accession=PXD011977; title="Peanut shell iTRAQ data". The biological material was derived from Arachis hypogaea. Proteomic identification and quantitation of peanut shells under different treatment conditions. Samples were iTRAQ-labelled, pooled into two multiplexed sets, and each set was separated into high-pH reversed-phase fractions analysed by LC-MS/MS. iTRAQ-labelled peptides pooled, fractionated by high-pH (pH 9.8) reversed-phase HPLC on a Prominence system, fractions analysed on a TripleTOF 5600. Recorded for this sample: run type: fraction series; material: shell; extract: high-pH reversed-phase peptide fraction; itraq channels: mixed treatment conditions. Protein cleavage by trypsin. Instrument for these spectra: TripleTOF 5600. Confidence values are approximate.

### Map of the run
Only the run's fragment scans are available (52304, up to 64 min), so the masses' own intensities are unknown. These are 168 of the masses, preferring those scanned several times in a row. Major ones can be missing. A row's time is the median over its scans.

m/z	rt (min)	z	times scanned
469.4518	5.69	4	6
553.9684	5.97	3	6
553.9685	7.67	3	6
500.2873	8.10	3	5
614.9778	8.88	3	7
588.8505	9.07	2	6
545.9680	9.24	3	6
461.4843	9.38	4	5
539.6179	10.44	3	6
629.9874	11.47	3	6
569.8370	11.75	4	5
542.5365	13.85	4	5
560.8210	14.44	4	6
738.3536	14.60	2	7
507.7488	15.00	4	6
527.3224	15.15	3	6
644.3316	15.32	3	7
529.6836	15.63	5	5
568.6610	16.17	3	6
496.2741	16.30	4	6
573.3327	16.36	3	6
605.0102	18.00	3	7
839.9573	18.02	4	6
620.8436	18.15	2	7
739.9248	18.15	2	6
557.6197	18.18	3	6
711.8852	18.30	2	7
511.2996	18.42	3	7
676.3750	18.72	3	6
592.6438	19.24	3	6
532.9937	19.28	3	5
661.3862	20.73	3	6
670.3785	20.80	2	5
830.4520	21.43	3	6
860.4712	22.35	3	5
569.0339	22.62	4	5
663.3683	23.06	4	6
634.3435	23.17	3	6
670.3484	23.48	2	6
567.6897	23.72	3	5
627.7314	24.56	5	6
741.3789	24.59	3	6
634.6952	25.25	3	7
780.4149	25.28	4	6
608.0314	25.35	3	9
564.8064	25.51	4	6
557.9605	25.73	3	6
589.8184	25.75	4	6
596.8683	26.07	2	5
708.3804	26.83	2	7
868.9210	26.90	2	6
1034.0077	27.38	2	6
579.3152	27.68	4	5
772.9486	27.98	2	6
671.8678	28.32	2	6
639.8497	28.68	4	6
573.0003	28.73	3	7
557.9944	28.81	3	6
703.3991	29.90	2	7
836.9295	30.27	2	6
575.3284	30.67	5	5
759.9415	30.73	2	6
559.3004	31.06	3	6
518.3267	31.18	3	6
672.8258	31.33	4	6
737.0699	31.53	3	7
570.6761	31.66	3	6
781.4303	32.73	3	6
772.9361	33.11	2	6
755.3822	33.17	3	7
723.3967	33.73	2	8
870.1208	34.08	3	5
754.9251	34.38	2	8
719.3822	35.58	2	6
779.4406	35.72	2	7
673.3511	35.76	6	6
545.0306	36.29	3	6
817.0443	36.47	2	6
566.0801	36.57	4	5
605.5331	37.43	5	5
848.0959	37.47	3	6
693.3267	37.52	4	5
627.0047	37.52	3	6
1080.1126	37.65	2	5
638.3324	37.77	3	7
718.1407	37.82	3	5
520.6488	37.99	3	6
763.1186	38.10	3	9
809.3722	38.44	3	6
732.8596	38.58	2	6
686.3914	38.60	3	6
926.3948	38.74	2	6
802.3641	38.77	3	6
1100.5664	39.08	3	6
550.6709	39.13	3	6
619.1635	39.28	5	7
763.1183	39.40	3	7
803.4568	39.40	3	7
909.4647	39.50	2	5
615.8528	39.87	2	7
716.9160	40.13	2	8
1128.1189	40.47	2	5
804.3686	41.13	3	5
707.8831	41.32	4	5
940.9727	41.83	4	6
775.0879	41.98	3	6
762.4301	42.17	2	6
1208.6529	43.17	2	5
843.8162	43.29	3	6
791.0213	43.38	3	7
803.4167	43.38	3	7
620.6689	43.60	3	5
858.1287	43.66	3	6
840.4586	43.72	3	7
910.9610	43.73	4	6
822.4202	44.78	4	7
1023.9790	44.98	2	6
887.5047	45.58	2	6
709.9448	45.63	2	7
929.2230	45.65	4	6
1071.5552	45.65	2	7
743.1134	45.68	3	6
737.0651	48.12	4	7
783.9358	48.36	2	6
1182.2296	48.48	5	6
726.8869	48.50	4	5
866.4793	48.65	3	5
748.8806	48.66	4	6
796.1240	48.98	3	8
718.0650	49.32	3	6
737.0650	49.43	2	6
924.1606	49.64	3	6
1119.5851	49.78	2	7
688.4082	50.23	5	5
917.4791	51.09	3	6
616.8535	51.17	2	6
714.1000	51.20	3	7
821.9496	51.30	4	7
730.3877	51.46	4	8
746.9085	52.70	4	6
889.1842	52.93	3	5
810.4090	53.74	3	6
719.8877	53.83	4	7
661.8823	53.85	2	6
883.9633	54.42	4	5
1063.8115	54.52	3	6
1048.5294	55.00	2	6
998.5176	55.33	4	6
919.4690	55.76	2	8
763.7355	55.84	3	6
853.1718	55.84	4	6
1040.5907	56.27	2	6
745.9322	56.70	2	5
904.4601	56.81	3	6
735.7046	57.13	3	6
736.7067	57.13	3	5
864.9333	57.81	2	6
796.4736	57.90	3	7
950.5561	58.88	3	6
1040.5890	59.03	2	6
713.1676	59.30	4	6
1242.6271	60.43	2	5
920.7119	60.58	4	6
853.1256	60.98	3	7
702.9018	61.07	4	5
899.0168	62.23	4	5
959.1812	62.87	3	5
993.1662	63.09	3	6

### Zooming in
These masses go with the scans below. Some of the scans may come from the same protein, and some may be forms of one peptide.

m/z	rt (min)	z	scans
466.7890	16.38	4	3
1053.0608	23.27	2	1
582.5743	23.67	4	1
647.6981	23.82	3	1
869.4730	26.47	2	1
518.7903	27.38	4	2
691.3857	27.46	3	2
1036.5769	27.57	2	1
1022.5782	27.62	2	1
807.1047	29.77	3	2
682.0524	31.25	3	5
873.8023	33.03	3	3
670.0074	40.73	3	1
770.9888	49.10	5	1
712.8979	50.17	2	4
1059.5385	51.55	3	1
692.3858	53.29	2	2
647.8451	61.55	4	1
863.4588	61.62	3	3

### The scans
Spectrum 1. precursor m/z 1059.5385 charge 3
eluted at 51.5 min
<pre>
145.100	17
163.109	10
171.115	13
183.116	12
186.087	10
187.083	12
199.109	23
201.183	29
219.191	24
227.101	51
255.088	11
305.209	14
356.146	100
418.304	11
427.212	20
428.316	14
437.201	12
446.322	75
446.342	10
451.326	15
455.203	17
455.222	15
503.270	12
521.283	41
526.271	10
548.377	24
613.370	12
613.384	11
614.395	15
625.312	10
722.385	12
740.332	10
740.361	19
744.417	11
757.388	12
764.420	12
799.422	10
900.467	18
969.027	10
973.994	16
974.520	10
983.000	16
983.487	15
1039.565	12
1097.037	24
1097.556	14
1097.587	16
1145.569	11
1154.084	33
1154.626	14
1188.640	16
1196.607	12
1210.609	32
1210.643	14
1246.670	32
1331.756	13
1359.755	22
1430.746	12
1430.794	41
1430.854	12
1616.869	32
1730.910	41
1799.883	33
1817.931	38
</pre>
Peaks accounted for: 521.283 is b2 | 764.420 is b4 | 1246.670 is b9 | 1359.755 is b10 | 1430.794 is b11 | 744.417 is b12^2 | 1616.869 is b13 | 1730.910 is b14 | 1817.931 is b15 | 983.000 is b16^2 | 1039.565 is b17^2 | 1097.037 is b18^2 | 1154.084 is b19^2 | 1210.609 is b20^2 | 186.087 is y2-H2O | 740.332 is y7-NH3 | 503.270 is b2-H2O | 1799.883 is b15-H2O | 900.467 is b15-H2O^2 | 973.994 is b16-H2O^2 | 1145.569 is b19-NH3^2 | 1331.756 is a10 | 356.146 is internal PEE
Peptide matches: {"[iTRAQ8plex]-TDSRPSIANLAGENSFIDNLPEEVVAN": "very high, 99%"}
From: Cupin type-1 domain-containing protein (Ahy_B06g081740, A0A444YLX0)

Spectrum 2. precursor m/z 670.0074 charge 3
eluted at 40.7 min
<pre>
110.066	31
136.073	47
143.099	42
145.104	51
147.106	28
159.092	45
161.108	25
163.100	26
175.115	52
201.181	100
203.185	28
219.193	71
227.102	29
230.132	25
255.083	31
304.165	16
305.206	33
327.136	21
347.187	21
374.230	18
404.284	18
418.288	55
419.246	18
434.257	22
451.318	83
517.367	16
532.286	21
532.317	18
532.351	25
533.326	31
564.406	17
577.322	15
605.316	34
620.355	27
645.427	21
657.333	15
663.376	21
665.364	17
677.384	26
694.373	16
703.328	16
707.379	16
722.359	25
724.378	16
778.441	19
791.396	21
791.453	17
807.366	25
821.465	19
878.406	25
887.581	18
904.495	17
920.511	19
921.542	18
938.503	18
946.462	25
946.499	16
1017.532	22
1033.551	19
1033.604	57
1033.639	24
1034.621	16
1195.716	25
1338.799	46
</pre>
Peaks accounted for: 175.115 is y1 | 605.316 is y4 | 807.366 is y6 | 878.406 is y7 | 418.288 is b1 | 533.326 is b2 | 620.355 is b3 | 946.462 is b7 | 1017.532 is b8 | 703.328 is y5-NH3 | 159.092 is W immonium
Peptide matches: {"[iTRAQ8plex]-IDSPGGDALASDLMWR": "moderate, 80%"}
From: Peptidase S49 domain-containing protein (Ahy_B10g105173, A0A444X7E3), if the peptide is right

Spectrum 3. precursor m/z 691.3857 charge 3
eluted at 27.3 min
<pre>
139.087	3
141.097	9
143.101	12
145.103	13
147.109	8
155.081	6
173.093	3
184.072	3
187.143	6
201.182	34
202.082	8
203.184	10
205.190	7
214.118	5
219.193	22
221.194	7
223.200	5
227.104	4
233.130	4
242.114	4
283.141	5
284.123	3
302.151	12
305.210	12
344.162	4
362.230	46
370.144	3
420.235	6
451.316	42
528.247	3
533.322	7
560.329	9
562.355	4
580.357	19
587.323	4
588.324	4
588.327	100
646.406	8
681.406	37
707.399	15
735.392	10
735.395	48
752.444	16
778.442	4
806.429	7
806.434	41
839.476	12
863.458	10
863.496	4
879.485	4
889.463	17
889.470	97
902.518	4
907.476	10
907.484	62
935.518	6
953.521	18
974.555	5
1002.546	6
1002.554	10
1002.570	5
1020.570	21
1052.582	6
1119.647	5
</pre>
Peaks accounted for: 451.316 is y1 | 580.357 is y2 | 681.406 is y3 | 752.444 is y4 | 839.476 is y5 | 420.235 is y5^2 | 953.521 is y6 | 1052.582 is y7 | 362.230 is b1 | 588.327 is b3 | 735.395 is b4 | 806.434 is b5 | 907.484 is b6 | 1020.570 is b7 | 1119.647 is b8 | 562.355 is y2-H2O | 935.518 is y6-H2O | 889.470 is b6-H2O | 1002.554 is b7-H2O | 560.329 is a3 | 707.399 is a4 | 778.442 is a5 | 879.485 is a6 | 155.081 is internal AT-H2O | 173.093 is internal AT | 184.072 is internal NS-H2O | 202.082 is internal NS | 214.118 is internal VN | 305.210 is intact tag
Peptide matches: {"[iTRAQ8plex]-GPEFATIVNSATEK[iTRAQ8plex]": "very high, 99%"}
From: Triosephosphate isomerase (Ahy_A06g028368, A0A445CR15)

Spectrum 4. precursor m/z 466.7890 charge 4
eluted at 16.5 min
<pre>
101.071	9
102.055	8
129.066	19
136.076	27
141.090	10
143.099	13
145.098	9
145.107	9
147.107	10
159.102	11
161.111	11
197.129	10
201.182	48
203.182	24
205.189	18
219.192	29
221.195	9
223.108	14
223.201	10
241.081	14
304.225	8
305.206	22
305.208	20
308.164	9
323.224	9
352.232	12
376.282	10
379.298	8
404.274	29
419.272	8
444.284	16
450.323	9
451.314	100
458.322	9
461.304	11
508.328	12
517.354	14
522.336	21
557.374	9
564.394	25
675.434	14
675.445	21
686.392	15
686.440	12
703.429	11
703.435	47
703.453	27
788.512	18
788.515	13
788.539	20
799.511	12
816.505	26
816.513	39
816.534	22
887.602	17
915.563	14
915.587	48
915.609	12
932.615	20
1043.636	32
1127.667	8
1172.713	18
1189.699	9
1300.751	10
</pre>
Peaks accounted for: 451.314 is y1 | 564.394 is y2 | 461.304 is b1 | 703.435 is b3 | 816.534 is b4 | 915.587 is b5 | 1043.636 is b6 | 522.336 is b6^2 | 1172.713 is b7 | 1300.751 is b8 | 675.434 is y3-NH3 | 557.374 is b2-NH3 | 799.511 is b4-NH3 | 675.445 is a3 | 101.071 is Q immonium | 102.055 is E immonium | 305.208 is intact tag
Peptide matches: {"[iTRAQ8plex]-RLELVQEQIK[iTRAQ8plex]": "very high, 99%"}
From: Glabrous enhancer-binding protein-like DBD domain-containing protein (Ahy_B06g081168, A0A444YKD7)

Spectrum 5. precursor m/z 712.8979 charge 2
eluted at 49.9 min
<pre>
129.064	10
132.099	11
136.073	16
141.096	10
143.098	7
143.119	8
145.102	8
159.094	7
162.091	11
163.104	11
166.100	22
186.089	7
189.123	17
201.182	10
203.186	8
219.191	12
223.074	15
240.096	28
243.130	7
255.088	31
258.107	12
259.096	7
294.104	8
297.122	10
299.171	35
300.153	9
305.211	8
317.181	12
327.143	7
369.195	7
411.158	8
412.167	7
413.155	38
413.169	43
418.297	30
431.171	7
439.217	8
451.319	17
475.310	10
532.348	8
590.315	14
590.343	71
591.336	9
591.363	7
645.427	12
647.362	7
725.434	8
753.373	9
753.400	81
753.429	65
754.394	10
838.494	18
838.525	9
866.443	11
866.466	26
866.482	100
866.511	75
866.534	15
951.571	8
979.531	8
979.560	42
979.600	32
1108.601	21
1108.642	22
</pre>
Peaks accounted for: 132.099 is y1 | 189.123 is y2 | 317.181 is y3 | 418.297 is b1 | 475.310 is b2 | 590.343 is b3 | 753.400 is b4 | 866.482 is b5 | 979.560 is b6 | 1108.601 is b7 | 300.153 is y3-NH3 | 838.494 is a5 | 951.571 is a6 | 136.073 is Y immonium | 305.211 is intact tag
Peptide matches: {"[iTRAQ8plex]-LGDYLIEQGL": "very high, 99%"}
From: a variant or close relative of Profilin (Ahy_B05g074696, A0A444YZM4)

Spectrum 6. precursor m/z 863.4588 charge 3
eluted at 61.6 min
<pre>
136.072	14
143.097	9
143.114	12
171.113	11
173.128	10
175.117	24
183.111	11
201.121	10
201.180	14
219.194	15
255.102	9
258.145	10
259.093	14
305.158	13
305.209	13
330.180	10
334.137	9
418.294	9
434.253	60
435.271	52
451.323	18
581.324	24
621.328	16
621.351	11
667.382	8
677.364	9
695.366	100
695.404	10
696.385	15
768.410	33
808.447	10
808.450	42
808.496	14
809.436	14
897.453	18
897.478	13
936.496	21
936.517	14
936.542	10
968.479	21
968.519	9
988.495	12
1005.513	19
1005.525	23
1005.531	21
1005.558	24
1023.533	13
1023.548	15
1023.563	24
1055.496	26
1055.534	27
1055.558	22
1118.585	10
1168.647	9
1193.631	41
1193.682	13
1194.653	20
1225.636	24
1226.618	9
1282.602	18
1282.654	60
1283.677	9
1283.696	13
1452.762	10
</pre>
Peaks accounted for: 175.117 is y1 | 435.271 is y3 | 621.328 is y5 | 768.410 is y6 | 897.453 is y7 | 968.479 is y8 | 1055.534 is y9 | 1225.636 is y11 | 1282.654 is y12 | 1452.762 is y14 | 434.253 is b1 | 581.324 is b2 | 695.366 is b3 | 808.450 is b4 | 936.517 is b5 | 1023.548 is b6 | 1193.631 is b8 | 305.158 is y2-NH3 | 677.364 is b3-H2O | 1005.531 is b6-H2O | 667.382 is a3 | 171.113 is internal LG | 258.145 is internal SLG
Peptide matches: {"[iTRAQ8plex]-EFNLQSLGIGGLSAEFADIFR": "very high, 99%"}
From: Vesicle-fusing ATPase (Ahy_B03g063224, A0A444ZWR3)

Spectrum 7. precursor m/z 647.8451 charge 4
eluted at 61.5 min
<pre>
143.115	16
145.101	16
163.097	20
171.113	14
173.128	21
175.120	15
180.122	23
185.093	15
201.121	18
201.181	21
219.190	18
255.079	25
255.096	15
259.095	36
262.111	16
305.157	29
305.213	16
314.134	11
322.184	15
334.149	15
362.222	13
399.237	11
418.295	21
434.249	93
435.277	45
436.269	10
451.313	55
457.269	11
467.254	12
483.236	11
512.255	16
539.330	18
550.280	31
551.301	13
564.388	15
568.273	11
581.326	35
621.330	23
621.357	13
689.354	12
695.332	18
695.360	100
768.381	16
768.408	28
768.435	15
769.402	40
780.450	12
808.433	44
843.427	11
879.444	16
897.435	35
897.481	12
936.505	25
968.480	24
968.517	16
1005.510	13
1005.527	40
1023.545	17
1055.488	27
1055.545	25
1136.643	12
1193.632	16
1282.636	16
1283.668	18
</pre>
The same neutral mass as scan 6, in a different charge state and at about the same time. Shared peaks include scan 6's b8, y1, y3, y5, y6, y7, y8 and y12.
Peaks accounted for: 175.120 is y1 | 322.184 is y2 | 435.277 is y3 | 621.330 is y5 | 768.408 is y6 | 897.435 is y7 | 968.480 is y8 | 1282.636 is y12 | 434.249 is b1 | 581.326 is b2 | 695.360 is b3 | 936.505 is b5 | 1023.545 is b6 | 1136.643 is b7 | 1193.632 is b8 | 305.157 is y2-NH3 | 879.444 is y7-H2O | 689.354 is y13-H2O^2 | 1005.527 is b6-H2O | 171.113 is internal LG | 173.128 is internal SL-CO | 201.121 is internal SL | 305.213 is intact tag
Peptide matches: {"[iTRAQ8plex]-EFNLQSLGIGGLSAEFADIFR": "very high, 99%"}
From: Vesicle-fusing ATPase (Ahy_B03g063224, A0A444ZWR3)

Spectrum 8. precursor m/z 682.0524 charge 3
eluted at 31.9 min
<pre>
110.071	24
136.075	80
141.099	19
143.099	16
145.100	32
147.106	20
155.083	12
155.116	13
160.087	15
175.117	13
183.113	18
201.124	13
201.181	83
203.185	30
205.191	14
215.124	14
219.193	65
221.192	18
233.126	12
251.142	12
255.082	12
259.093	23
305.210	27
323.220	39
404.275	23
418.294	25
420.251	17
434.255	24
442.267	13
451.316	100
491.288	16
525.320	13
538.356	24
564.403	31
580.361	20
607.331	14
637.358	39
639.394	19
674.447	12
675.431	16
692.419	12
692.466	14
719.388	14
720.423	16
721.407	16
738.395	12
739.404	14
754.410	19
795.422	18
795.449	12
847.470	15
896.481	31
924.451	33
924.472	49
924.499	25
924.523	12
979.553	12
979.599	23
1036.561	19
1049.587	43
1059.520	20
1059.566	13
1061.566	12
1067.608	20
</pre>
Peaks accounted for: 451.316 is y1 | 564.403 is y2 | 692.466 is y3 | 637.358 is b4 | 738.395 is b5 | 795.422 is b6 | 924.472 is b7 | 674.447 is y3-H2O | 675.431 is y3-NH3 | 305.210 is intact tag
Peptide matches: {"[iTRAQ8plex]-GGAFTGEISVEQLK[iTRAQ8plex]": "very high, 99%"}
From: Triosephosphate isomerase (Ahy_A06g028368, A0A445CR15)

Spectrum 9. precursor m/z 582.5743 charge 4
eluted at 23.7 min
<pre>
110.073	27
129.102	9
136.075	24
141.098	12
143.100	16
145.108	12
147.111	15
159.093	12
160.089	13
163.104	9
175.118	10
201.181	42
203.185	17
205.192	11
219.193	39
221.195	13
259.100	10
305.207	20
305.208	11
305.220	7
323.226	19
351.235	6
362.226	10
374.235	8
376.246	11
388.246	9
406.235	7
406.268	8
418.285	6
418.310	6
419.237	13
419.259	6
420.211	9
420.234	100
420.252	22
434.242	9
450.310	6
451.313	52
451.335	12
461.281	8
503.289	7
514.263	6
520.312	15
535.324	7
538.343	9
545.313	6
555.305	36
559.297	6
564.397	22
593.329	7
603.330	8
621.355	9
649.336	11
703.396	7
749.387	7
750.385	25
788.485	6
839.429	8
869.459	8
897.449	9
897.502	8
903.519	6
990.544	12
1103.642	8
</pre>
Peaks accounted for: 451.313 is y1 | 564.397 is y2 | 351.235 is y3^2 | 788.485 is y4 | 903.519 is y5 | 990.544 is y6 | 1103.642 is y7 | 520.312 is b2 | 621.355 is b3 | 750.385 is b4 | 897.449 is b5 | 593.329 is y8-NH3^2 | 603.330 is b3-H2O | 869.459 is a5 | 110.073 is H immonium | 305.208 is intact tag
Peptide matches: {"[iTRAQ8plex]-TNTEFVQVLSN[Deamidated]SHLK[iTRAQ8plex] at M+1": "high, 85%", "[iTRAQ8plex]-TNTEFVQ[Deamidated]VLSN[Deamidated]SHLK[iTRAQ8plex]": "very low, 5%"}
The 1 Da shift has two readings: isotope or deamidation.
From: diaminopimelate epimerase (Ahy_A06g026096, A0A445CJF2)

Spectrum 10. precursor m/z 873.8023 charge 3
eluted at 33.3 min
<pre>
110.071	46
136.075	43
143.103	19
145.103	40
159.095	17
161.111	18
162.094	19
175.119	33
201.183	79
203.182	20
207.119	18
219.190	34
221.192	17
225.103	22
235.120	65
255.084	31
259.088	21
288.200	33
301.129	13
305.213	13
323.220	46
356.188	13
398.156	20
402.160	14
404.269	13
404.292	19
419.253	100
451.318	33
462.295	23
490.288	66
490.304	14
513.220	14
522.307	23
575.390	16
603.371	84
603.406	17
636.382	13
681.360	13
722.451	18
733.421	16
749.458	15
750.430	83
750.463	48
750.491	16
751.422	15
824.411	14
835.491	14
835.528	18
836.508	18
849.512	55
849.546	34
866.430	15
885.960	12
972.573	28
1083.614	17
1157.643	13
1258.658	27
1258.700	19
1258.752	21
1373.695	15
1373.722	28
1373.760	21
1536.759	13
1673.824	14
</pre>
Peaks accounted for: 175.119 is y1 | 288.200 is y2 | 522.307 is y4 | 835.491 is y7 | 972.573 is y8 | 1157.643 is y10 | 1258.700 is y11 | 1373.722 is y12 | 1536.759 is y13 | 1673.824 is y14 | 885.960 is y15^2 | 419.253 is b1 | 490.288 is b2 | 603.371 is b3 | 750.430 is b4 | 849.512 is b5 | 1083.614 is b7 | 681.360 is b9^2 | 824.411 is b12^2 | 733.421 is b4-NH3 | 462.295 is a2 | 575.390 is a3 | 301.129 is internal HY | 402.160 is internal N[Deamidated]TNA | 110.071 is H immonium | 136.075 is Y immonium | 305.213 is intact tag
Peptide matches: {"[iTRAQ8plex]-NALFVPHYN[Deamidated]TNAHSIIYALR": "very high, 98%"}
From: Cupin type-1 domain-containing protein (Ahy_B06g081740, A0A444YLX0)

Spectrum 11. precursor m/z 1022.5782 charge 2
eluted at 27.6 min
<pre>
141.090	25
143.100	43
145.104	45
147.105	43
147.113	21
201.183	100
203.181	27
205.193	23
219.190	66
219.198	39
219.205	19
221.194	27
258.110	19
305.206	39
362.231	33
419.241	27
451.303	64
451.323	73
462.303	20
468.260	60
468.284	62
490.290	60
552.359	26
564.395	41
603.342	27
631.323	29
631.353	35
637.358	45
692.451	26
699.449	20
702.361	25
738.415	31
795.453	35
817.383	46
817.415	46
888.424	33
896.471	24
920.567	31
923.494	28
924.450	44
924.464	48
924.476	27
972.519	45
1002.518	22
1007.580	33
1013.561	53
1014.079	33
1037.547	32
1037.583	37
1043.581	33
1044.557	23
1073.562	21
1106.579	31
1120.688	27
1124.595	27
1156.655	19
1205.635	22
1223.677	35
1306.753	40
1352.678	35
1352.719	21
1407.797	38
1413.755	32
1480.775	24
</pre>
Same neutral mass as scan 8, at another charge, but 4 min earlier. Recurring here: scan 8's b4, b7, y1, y2 and y3.
Peaks accounted for: 451.323 is y1 | 564.395 is y2 | 692.451 is y3 | 920.567 is y5 | 1120.688 is y7 | 1306.753 is y9 | 1407.797 is y10 | 362.231 is b1 | 490.290 is b3 | 637.358 is b4 | 738.415 is b5 | 924.476 is b7 | 1037.547 is b8 | 1124.595 is b9 | 1223.677 is b10 | 1352.719 is b11 | 1480.775 is b12 | 1106.579 is b9-H2O | 1205.635 is b10-H2O | 462.303 is a3 | 1013.561 is prec-H2O^2 | 1014.079 is prec-NH3^2
Peptide matches: {"[iTRAQ8plex]-GGAFTGEISVEQLK[iTRAQ8plex]": "very high, 99%"}
From: Triosephosphate isomerase (Ahy_A06g028368, A0A445CR15)

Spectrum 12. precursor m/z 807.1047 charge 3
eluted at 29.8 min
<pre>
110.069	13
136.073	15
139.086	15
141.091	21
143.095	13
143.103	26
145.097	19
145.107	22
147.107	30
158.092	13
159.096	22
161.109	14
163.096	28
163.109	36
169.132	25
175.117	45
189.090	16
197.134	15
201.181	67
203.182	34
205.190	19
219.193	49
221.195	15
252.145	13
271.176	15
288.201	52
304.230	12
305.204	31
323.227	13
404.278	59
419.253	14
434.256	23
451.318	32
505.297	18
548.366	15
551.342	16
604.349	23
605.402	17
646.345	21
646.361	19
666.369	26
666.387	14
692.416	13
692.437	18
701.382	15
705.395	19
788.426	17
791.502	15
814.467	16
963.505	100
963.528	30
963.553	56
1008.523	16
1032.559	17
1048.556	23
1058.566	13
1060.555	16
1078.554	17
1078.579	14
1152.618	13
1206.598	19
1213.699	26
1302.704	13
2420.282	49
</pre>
Peaks accounted for: 175.117 is y1 | 288.201 is y2 | 646.345 is y6 | 963.528 is y9 | 404.278 is b1 | 551.342 is b2 | 666.369 is b3 | 1213.699 is b5 | 158.092 is y1-NH3 | 271.176 is y2-NH3
Peptide matches: {"[iTRAQ8plex]-VFDK[iTRAQ8plex]DQNGFISAAELR at M+1": "moderate, 80%"}
From: Calmodulin (CAM, U5Y4L6), if the peptide is right

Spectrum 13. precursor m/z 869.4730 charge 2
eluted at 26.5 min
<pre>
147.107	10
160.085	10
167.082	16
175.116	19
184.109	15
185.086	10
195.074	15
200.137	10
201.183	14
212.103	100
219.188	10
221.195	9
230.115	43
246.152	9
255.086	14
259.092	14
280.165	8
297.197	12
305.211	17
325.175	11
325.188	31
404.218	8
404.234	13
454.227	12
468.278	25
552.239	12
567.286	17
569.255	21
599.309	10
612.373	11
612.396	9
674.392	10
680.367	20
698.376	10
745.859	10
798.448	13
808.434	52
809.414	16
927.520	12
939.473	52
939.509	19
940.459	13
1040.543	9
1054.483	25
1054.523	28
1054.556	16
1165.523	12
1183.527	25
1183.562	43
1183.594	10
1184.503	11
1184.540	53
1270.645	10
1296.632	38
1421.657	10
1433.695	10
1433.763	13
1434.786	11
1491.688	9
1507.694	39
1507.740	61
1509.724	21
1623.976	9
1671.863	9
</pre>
Peaks accounted for: 175.116 is y1 | 612.373 is y6 | 798.448 is y8 | 1040.543 is y10 | 1270.645 is y12 | 468.278 is b1 | 599.309 is b2 | 698.376 is b3 | 680.367 is b3-H2O | 1433.695 is b11-NH3 | 305.211 is intact tag
Peptide matches: {"[iTRAQ8plex]-YMVIQ[Deamidated]GEPGAVIR": "very low, 35%", "[iTRAQ8plex]-YMVIQGEPGAVIR at M+1": "very low, 15%"}
The 1 Da shift has two readings: isotope or deamidation.
From: Profilin (Ahy_B05g074696, A0A444YZM4), if the peptide is right

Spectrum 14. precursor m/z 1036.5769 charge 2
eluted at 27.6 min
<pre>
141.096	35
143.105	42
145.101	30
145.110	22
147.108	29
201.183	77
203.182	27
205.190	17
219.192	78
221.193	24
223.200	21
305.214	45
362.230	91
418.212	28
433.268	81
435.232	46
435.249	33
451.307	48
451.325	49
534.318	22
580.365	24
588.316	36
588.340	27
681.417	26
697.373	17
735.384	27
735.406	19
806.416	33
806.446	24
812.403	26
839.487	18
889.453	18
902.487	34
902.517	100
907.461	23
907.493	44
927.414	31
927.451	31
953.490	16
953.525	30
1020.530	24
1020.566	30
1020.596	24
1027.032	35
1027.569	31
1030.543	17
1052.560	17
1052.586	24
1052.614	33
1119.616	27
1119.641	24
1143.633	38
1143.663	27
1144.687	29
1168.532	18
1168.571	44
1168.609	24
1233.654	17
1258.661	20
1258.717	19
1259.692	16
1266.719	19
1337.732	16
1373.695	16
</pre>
The same neutral mass as scan 3, at another charge and at about the same time. The peaks in common include that scan's b7, b8, y1, y2, y3, y5, y6 and y7.
Peaks accounted for: 451.325 is y1 | 580.365 is y2 | 681.417 is y3 | 839.487 is y5 | 953.525 is y6 | 1052.586 is y7 | 1266.719 is y9 | 1337.732 is y10 | 362.230 is b1 | 588.340 is b3 | 735.406 is b4 | 806.446 is b5 | 907.493 is b6 | 1020.566 is b7 | 1119.641 is b8 | 1233.654 is b9 | 1027.569 is prec-H2O^2 | 305.214 is intact tag
Peptide matches: {"[iTRAQ8plex]-GPEFATIVNSATEK[iTRAQ8plex]": "very high, 99%"}
From: Triosephosphate isomerase (Ahy_A06g028368, A0A445CR15)

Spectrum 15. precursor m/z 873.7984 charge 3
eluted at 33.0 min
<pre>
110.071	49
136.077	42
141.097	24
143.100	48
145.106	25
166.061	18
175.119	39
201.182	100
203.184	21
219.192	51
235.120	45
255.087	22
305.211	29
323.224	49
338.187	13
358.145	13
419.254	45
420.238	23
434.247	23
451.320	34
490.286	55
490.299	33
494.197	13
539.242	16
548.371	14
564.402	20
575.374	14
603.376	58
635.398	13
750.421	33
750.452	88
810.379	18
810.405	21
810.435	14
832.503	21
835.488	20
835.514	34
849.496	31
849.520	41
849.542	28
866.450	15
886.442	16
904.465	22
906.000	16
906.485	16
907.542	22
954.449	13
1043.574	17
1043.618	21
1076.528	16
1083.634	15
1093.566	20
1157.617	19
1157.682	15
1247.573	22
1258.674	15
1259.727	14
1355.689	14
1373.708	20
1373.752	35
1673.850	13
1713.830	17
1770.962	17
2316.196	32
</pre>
The same precursor as scan 10 and at about the same time. A modification may sit on another residue here, which would move the fragments between the two sites. The peaks in common include scan 10's b1, b2, b3, b5, b7, y1, y12 and y14.
Peaks accounted for: 175.119 is y1 | 635.398 is y5 | 835.514 is y7 | 1043.618 is y9 | 1373.708 is y12 | 1673.850 is y14 | 419.254 is b1 | 490.299 is b2 | 603.376 is b3 | 750.452 is b4 | 849.520 is b5 | 1083.634 is b7 | 1355.689 is y12-H2O | 832.503 is b5-NH3 | 1157.617 is b18-H2O^2 | 575.374 is a3 | 338.187 is internal HSI | 110.071 is H immonium | 136.077 is Y immonium
Peptide matches: {"[iTRAQ8plex]-NALFVPHYNTN[Deamidated]AHSIIYALR": "high, 85%", "[iTRAQ8plex]-NALFVPHYN[Deamidated]TNAHSIIYALR": "very low, 15%"}
The peaks do not settle the modification site.
From: Cupin type-1 domain-containing protein (Ahy_B06g081740, A0A444YLX0)

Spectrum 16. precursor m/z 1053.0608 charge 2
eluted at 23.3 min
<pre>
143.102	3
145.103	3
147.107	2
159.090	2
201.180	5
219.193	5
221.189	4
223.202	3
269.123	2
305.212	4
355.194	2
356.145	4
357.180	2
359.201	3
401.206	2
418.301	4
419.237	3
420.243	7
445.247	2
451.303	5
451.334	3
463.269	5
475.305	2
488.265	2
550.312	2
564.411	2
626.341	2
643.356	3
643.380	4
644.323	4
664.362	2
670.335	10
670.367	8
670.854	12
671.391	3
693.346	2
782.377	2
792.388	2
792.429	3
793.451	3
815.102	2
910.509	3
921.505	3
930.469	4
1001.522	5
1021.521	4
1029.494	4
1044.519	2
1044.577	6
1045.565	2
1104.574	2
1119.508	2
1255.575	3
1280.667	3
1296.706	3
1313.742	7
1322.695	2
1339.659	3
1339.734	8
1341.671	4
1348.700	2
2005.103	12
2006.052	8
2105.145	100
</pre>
Peaks accounted for: 1313.742 is y8 | 550.312 is b3 | 664.362 is b4 | 792.429 is b5 | 1296.706 is y8-NH3 | 1044.577 is prec-NH3^2 | 2105.145 is prec | 305.212 is intact tag
Peptide matches: {"[iTRAQ8plex]-GTSNQPLTQEFFK[iTRAQ8plex]": "high, 90%"}
From: Transcription initiation factor IIA subunit (Ahy_B08g089084, A0A444XWR8)

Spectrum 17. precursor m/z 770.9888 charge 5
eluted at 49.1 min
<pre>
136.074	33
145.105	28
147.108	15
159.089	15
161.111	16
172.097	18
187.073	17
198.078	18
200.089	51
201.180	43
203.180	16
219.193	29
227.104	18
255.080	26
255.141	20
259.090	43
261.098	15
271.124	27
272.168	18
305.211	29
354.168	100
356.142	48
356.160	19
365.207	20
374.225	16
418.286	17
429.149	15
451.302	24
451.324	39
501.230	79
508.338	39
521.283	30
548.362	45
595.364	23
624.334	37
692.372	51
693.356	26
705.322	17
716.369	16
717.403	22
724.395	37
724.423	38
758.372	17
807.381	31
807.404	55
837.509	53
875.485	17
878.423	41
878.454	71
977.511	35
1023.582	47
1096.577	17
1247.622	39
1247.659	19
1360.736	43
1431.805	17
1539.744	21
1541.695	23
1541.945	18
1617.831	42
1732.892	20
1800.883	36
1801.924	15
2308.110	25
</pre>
Peaks accounted for: 272.168 is y2 | 692.372 is y6 | 521.283 is b2 | 1247.659 is b9 | 624.334 is b9^2 | 1360.736 is b10 | 1617.831 is b13 | 2308.110 is b19 | 255.141 is y2-NH3 | 878.423 is y16-NH3^2 | 1800.883 is b15-H2O | 356.142 is internal PEE | 136.074 is Y immonium | 305.211 is intact tag
Peptide matches: {"[iTRAQ8plex]-TDSRPSIAN[Deamidated]LAGENSFIDNLPEEVVANSYGLPR": "very low, 35%", "[iTRAQ8plex]-TDSRPSIANLAGENSFIDNLPEEVVAN[Deamidated]SYGLPR": "very low, 20%"}
The peaks do not settle the modification site.
From: Cupin type-1 domain-containing protein (Ahy_B06g081740, A0A444YLX0), if the peptide is right

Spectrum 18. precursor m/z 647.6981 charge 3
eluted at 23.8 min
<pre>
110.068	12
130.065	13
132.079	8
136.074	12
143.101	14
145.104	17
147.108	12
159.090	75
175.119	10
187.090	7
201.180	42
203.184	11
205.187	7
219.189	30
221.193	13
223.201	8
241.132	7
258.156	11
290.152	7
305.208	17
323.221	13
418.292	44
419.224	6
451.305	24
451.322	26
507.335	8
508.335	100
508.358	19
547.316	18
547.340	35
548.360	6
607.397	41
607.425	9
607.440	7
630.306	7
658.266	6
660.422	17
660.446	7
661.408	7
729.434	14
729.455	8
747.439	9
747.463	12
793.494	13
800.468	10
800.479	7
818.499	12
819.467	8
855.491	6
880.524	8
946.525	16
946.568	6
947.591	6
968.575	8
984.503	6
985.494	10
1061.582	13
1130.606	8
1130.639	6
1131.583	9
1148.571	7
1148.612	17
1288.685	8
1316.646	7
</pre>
Peaks accounted for: 451.322 is y1 | 508.335 is y2 | 607.397 is y3 | 793.494 is y4 | 880.524 is y5 | 418.292 is b1 | 547.340 is b2 | 660.422 is b3 | 747.463 is b4 | 818.499 is b5 | 946.568 is b6 | 1061.582 is b7 | 1148.612 is b8 | 729.455 is b4-H2O | 800.479 is b5-H2O | 1130.606 is b8-H2O | 1131.583 is b8-NH3 | 159.090 is W immonium
Peptide matches: {"[iTRAQ8plex]-IEISAQN[Deamidated]SWVGK[iTRAQ8plex]": "high, 85%", "[iTRAQ8plex]-IEISAQ[Deamidated]NSWVGK[iTRAQ8plex]": "very low, 15%"}
The peaks do not settle the modification site.
From: Triosephosphate isomerase (Ahy_A06g028368, A0A445CR15)

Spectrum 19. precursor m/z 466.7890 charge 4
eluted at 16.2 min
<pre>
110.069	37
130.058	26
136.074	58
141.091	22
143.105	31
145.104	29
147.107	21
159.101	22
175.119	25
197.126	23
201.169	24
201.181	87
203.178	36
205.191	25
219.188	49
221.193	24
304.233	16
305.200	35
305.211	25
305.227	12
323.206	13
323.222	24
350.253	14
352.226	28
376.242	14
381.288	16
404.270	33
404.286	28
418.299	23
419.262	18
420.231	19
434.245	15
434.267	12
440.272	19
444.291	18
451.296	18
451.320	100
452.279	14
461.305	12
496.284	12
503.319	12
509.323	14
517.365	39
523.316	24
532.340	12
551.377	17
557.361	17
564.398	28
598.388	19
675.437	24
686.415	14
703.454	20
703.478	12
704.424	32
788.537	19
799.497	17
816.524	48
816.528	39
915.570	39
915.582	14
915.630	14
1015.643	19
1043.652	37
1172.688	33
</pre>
Same precursor as scan 4 and at about the same time. The peaks in common include scan 4's b1, b4, b5, b6, b7, y1 and y2.
Peaks accounted for: 451.320 is y1 | 564.398 is y2 | 461.305 is b1 | 703.454 is b3 | 352.226 is b3^2 | 816.524 is b4 | 915.582 is b5 | 1043.652 is b6 | 1172.688 is b7 | 557.361 is b2-NH3 | 686.415 is b3-NH3 | 799.497 is b4-NH3 | 675.437 is a3 | 305.211 is intact tag
Peptide matches: {"[iTRAQ8plex]-RLELVQEQIK[iTRAQ8plex]": "very high, 99%"}
From: Glabrous enhancer-binding protein-like DBD domain-containing protein (Ahy_B06g081168, A0A444YKD7)

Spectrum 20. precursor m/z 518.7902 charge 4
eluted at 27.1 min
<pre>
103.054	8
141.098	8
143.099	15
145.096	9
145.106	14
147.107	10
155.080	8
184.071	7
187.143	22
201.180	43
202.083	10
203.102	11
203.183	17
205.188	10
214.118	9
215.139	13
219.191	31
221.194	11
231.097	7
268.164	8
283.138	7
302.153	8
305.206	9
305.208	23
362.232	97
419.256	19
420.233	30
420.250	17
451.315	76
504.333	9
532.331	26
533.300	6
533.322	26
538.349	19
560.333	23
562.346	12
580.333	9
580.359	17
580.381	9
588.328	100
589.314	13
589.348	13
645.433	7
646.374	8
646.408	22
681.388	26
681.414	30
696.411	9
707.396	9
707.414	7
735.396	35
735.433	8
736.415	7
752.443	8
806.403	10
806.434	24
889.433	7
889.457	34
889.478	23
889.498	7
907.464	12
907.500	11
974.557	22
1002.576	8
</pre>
Same neutral mass as scan 3, at another charge and at about the same time. Recurring here: scan 3's b1, b3, b4, b5, y1, y2, y3 and y4.
Peaks accounted for: 451.315 is y1 | 580.359 is y2 | 681.414 is y3 | 752.443 is y4 | 362.232 is b1 | 588.328 is b3 | 735.396 is b4 | 806.434 is b5 | 562.346 is y2-H2O | 889.478 is b6-H2O | 560.333 is a3 | 184.071 is internal NS-H2O | 187.143 is internal TI-CO | 202.083 is internal NS | 203.102 is internal TE-CO | 214.118 is internal VN | 215.139 is internal TI | 231.097 is internal TE
Peptide matches: {"[iTRAQ8plex]-GPEFATIVNSATEK[iTRAQ8plex]": "very high, 99%"}
From: Triosephosphate isomerase (Ahy_A06g028368, A0A445CR15)

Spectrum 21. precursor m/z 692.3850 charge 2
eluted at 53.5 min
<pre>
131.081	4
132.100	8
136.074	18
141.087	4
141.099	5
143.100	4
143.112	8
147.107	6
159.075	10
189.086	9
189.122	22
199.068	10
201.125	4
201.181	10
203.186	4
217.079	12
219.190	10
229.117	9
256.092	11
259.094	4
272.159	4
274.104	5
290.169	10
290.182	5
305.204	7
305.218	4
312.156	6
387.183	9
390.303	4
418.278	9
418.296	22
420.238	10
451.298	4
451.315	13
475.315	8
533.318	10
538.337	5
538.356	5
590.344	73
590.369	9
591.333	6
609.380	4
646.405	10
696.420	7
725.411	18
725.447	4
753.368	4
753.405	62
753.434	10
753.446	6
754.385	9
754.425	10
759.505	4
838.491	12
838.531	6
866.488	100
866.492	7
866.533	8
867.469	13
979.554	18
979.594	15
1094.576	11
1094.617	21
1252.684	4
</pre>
Peaks accounted for: 132.100 is y1 | 189.122 is y2 | 290.169 is y3 | 418.296 is b1 | 475.315 is b2 | 590.344 is b3 | 753.405 is b4 | 866.492 is b5 | 979.594 is b6 | 1094.617 is b7 | 1252.684 is b9 | 272.159 is y3-H2O | 387.183 is y4-H2O | 390.303 is a1 | 725.411 is a4 | 838.491 is a5 | 256.092 is internal DTG-H2O | 274.104 is internal DTG | 136.074 is Y immonium
Peptide matches: {"[iTRAQ8plex]-LGDYLIDTGL": "very high, 99%"}
From: Profilin (Ahy_B05g074696, A0A444YZM4)

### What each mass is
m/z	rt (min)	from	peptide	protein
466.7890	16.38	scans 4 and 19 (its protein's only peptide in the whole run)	[iTRAQ8plex]-RLELVQEQIK[iTRAQ8plex]	Glabrous enhancer-binding protein-like DBD domain-containing protein (A0A444YKD7) (rests on one peptide)
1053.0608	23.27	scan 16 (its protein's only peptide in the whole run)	[iTRAQ8plex]-GTSNQPLTQEFFK[iTRAQ8plex]	Transcription initiation factor IIA subunit (A0A444XWR8) (rests on one peptide)
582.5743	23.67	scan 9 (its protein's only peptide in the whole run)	[iTRAQ8plex]-TNTEFVQVLSN[Deamidated]SHLK[iTRAQ8plex] at M+1	diaminopimelate epimerase (A0A445CJF2) (rests on one peptide)
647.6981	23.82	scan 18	[iTRAQ8plex]-IEISAQN[Deamidated]SWVGK[iTRAQ8plex] (site uncertain)	Triosephosphate isomerase (A0A445CR15)
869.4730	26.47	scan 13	[iTRAQ8plex]-YMVIQ[Deamidated]GEPGAVIR (only a guess)	Profilin (A0A444YZM4), if the peptide is right
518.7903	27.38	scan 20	[iTRAQ8plex]-GPEFATIVNSATEK[iTRAQ8plex]	Triosephosphate isomerase (A0A445CR15)
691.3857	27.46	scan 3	[iTRAQ8plex]-GPEFATIVNSATEK[iTRAQ8plex]	Triosephosphate isomerase (A0A445CR15)
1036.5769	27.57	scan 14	[iTRAQ8plex]-GPEFATIVNSATEK[iTRAQ8plex]	Triosephosphate isomerase (A0A445CR15)
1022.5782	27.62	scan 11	[iTRAQ8plex]-GGAFTGEISVEQLK[iTRAQ8plex]	Triosephosphate isomerase (A0A445CR15)
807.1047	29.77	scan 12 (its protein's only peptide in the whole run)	[iTRAQ8plex]-VFDK[iTRAQ8plex]DQNGFISAAELR at M+1 (uncertain)	CAM, if the peptide is right (rests on one peptide)
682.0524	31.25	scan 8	[iTRAQ8plex]-GGAFTGEISVEQLK[iTRAQ8plex]	Triosephosphate isomerase (A0A445CR15)
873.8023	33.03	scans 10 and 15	[iTRAQ8plex]-NALFVPHYN[Deamidated]TNAHSIIYALR	Cupin type-1 domain-containing protein (A0A444YLX0)
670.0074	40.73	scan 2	[iTRAQ8plex]-IDSPGGDALASDLMWR (uncertain)	Peptidase S49 domain-containing protein (A0A444X7E3), if the peptide is right
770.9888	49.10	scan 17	[iTRAQ8plex]-TDSRPSIAN[Deamidated]LAGENSFIDNLPEEVVANSYGLPR (only a guess)	Cupin type-1 domain-containing protein (A0A444YLX0), if the peptide is right
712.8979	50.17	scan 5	[iTRAQ8plex]-LGDYLIEQGL	a variant or close relative of Profilin (A0A444YZM4)
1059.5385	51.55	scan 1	[iTRAQ8plex]-TDSRPSIANLAGENSFIDNLPEEVVAN	Cupin type-1 domain-containing protein (A0A444YLX0)
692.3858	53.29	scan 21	[iTRAQ8plex]-LGDYLIDTGL	Profilin (A0A444YZM4)
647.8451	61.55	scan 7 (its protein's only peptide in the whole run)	[iTRAQ8plex]-EFNLQSLGIGGLSAEFADIFR	Vesicle-fusing ATPase (A0A444ZWR3) (rests on one peptide)
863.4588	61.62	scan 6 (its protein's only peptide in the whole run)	[iTRAQ8plex]-EFNLQSLGIGGLSAEFADIFR	Vesicle-fusing ATPase (A0A444ZWR3) (rests on one peptide)

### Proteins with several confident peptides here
- Scans 1, 10 and 15: 2 peptides of Cupin type-1 domain-containing protein (Ahy_B06g081740, A0A444YLX0). These scans cover residues 443-462 and 512-538 of its 571 residues. Scan 17 may belong here too.
- Scans 3, 8, 11, 14, 18 and 20: 3 peptides of Triosephosphate isomerase (Ahy_A06g028368, A0A445CR15). These scans cover residues 121-146 and 300-313 of its 317 residues.
- Scans 5 and 21: 2 peptides of Profilin (Ahy_B05g074696, A0A444YZM4) or of its close relatives. Scan 13 may belong here too.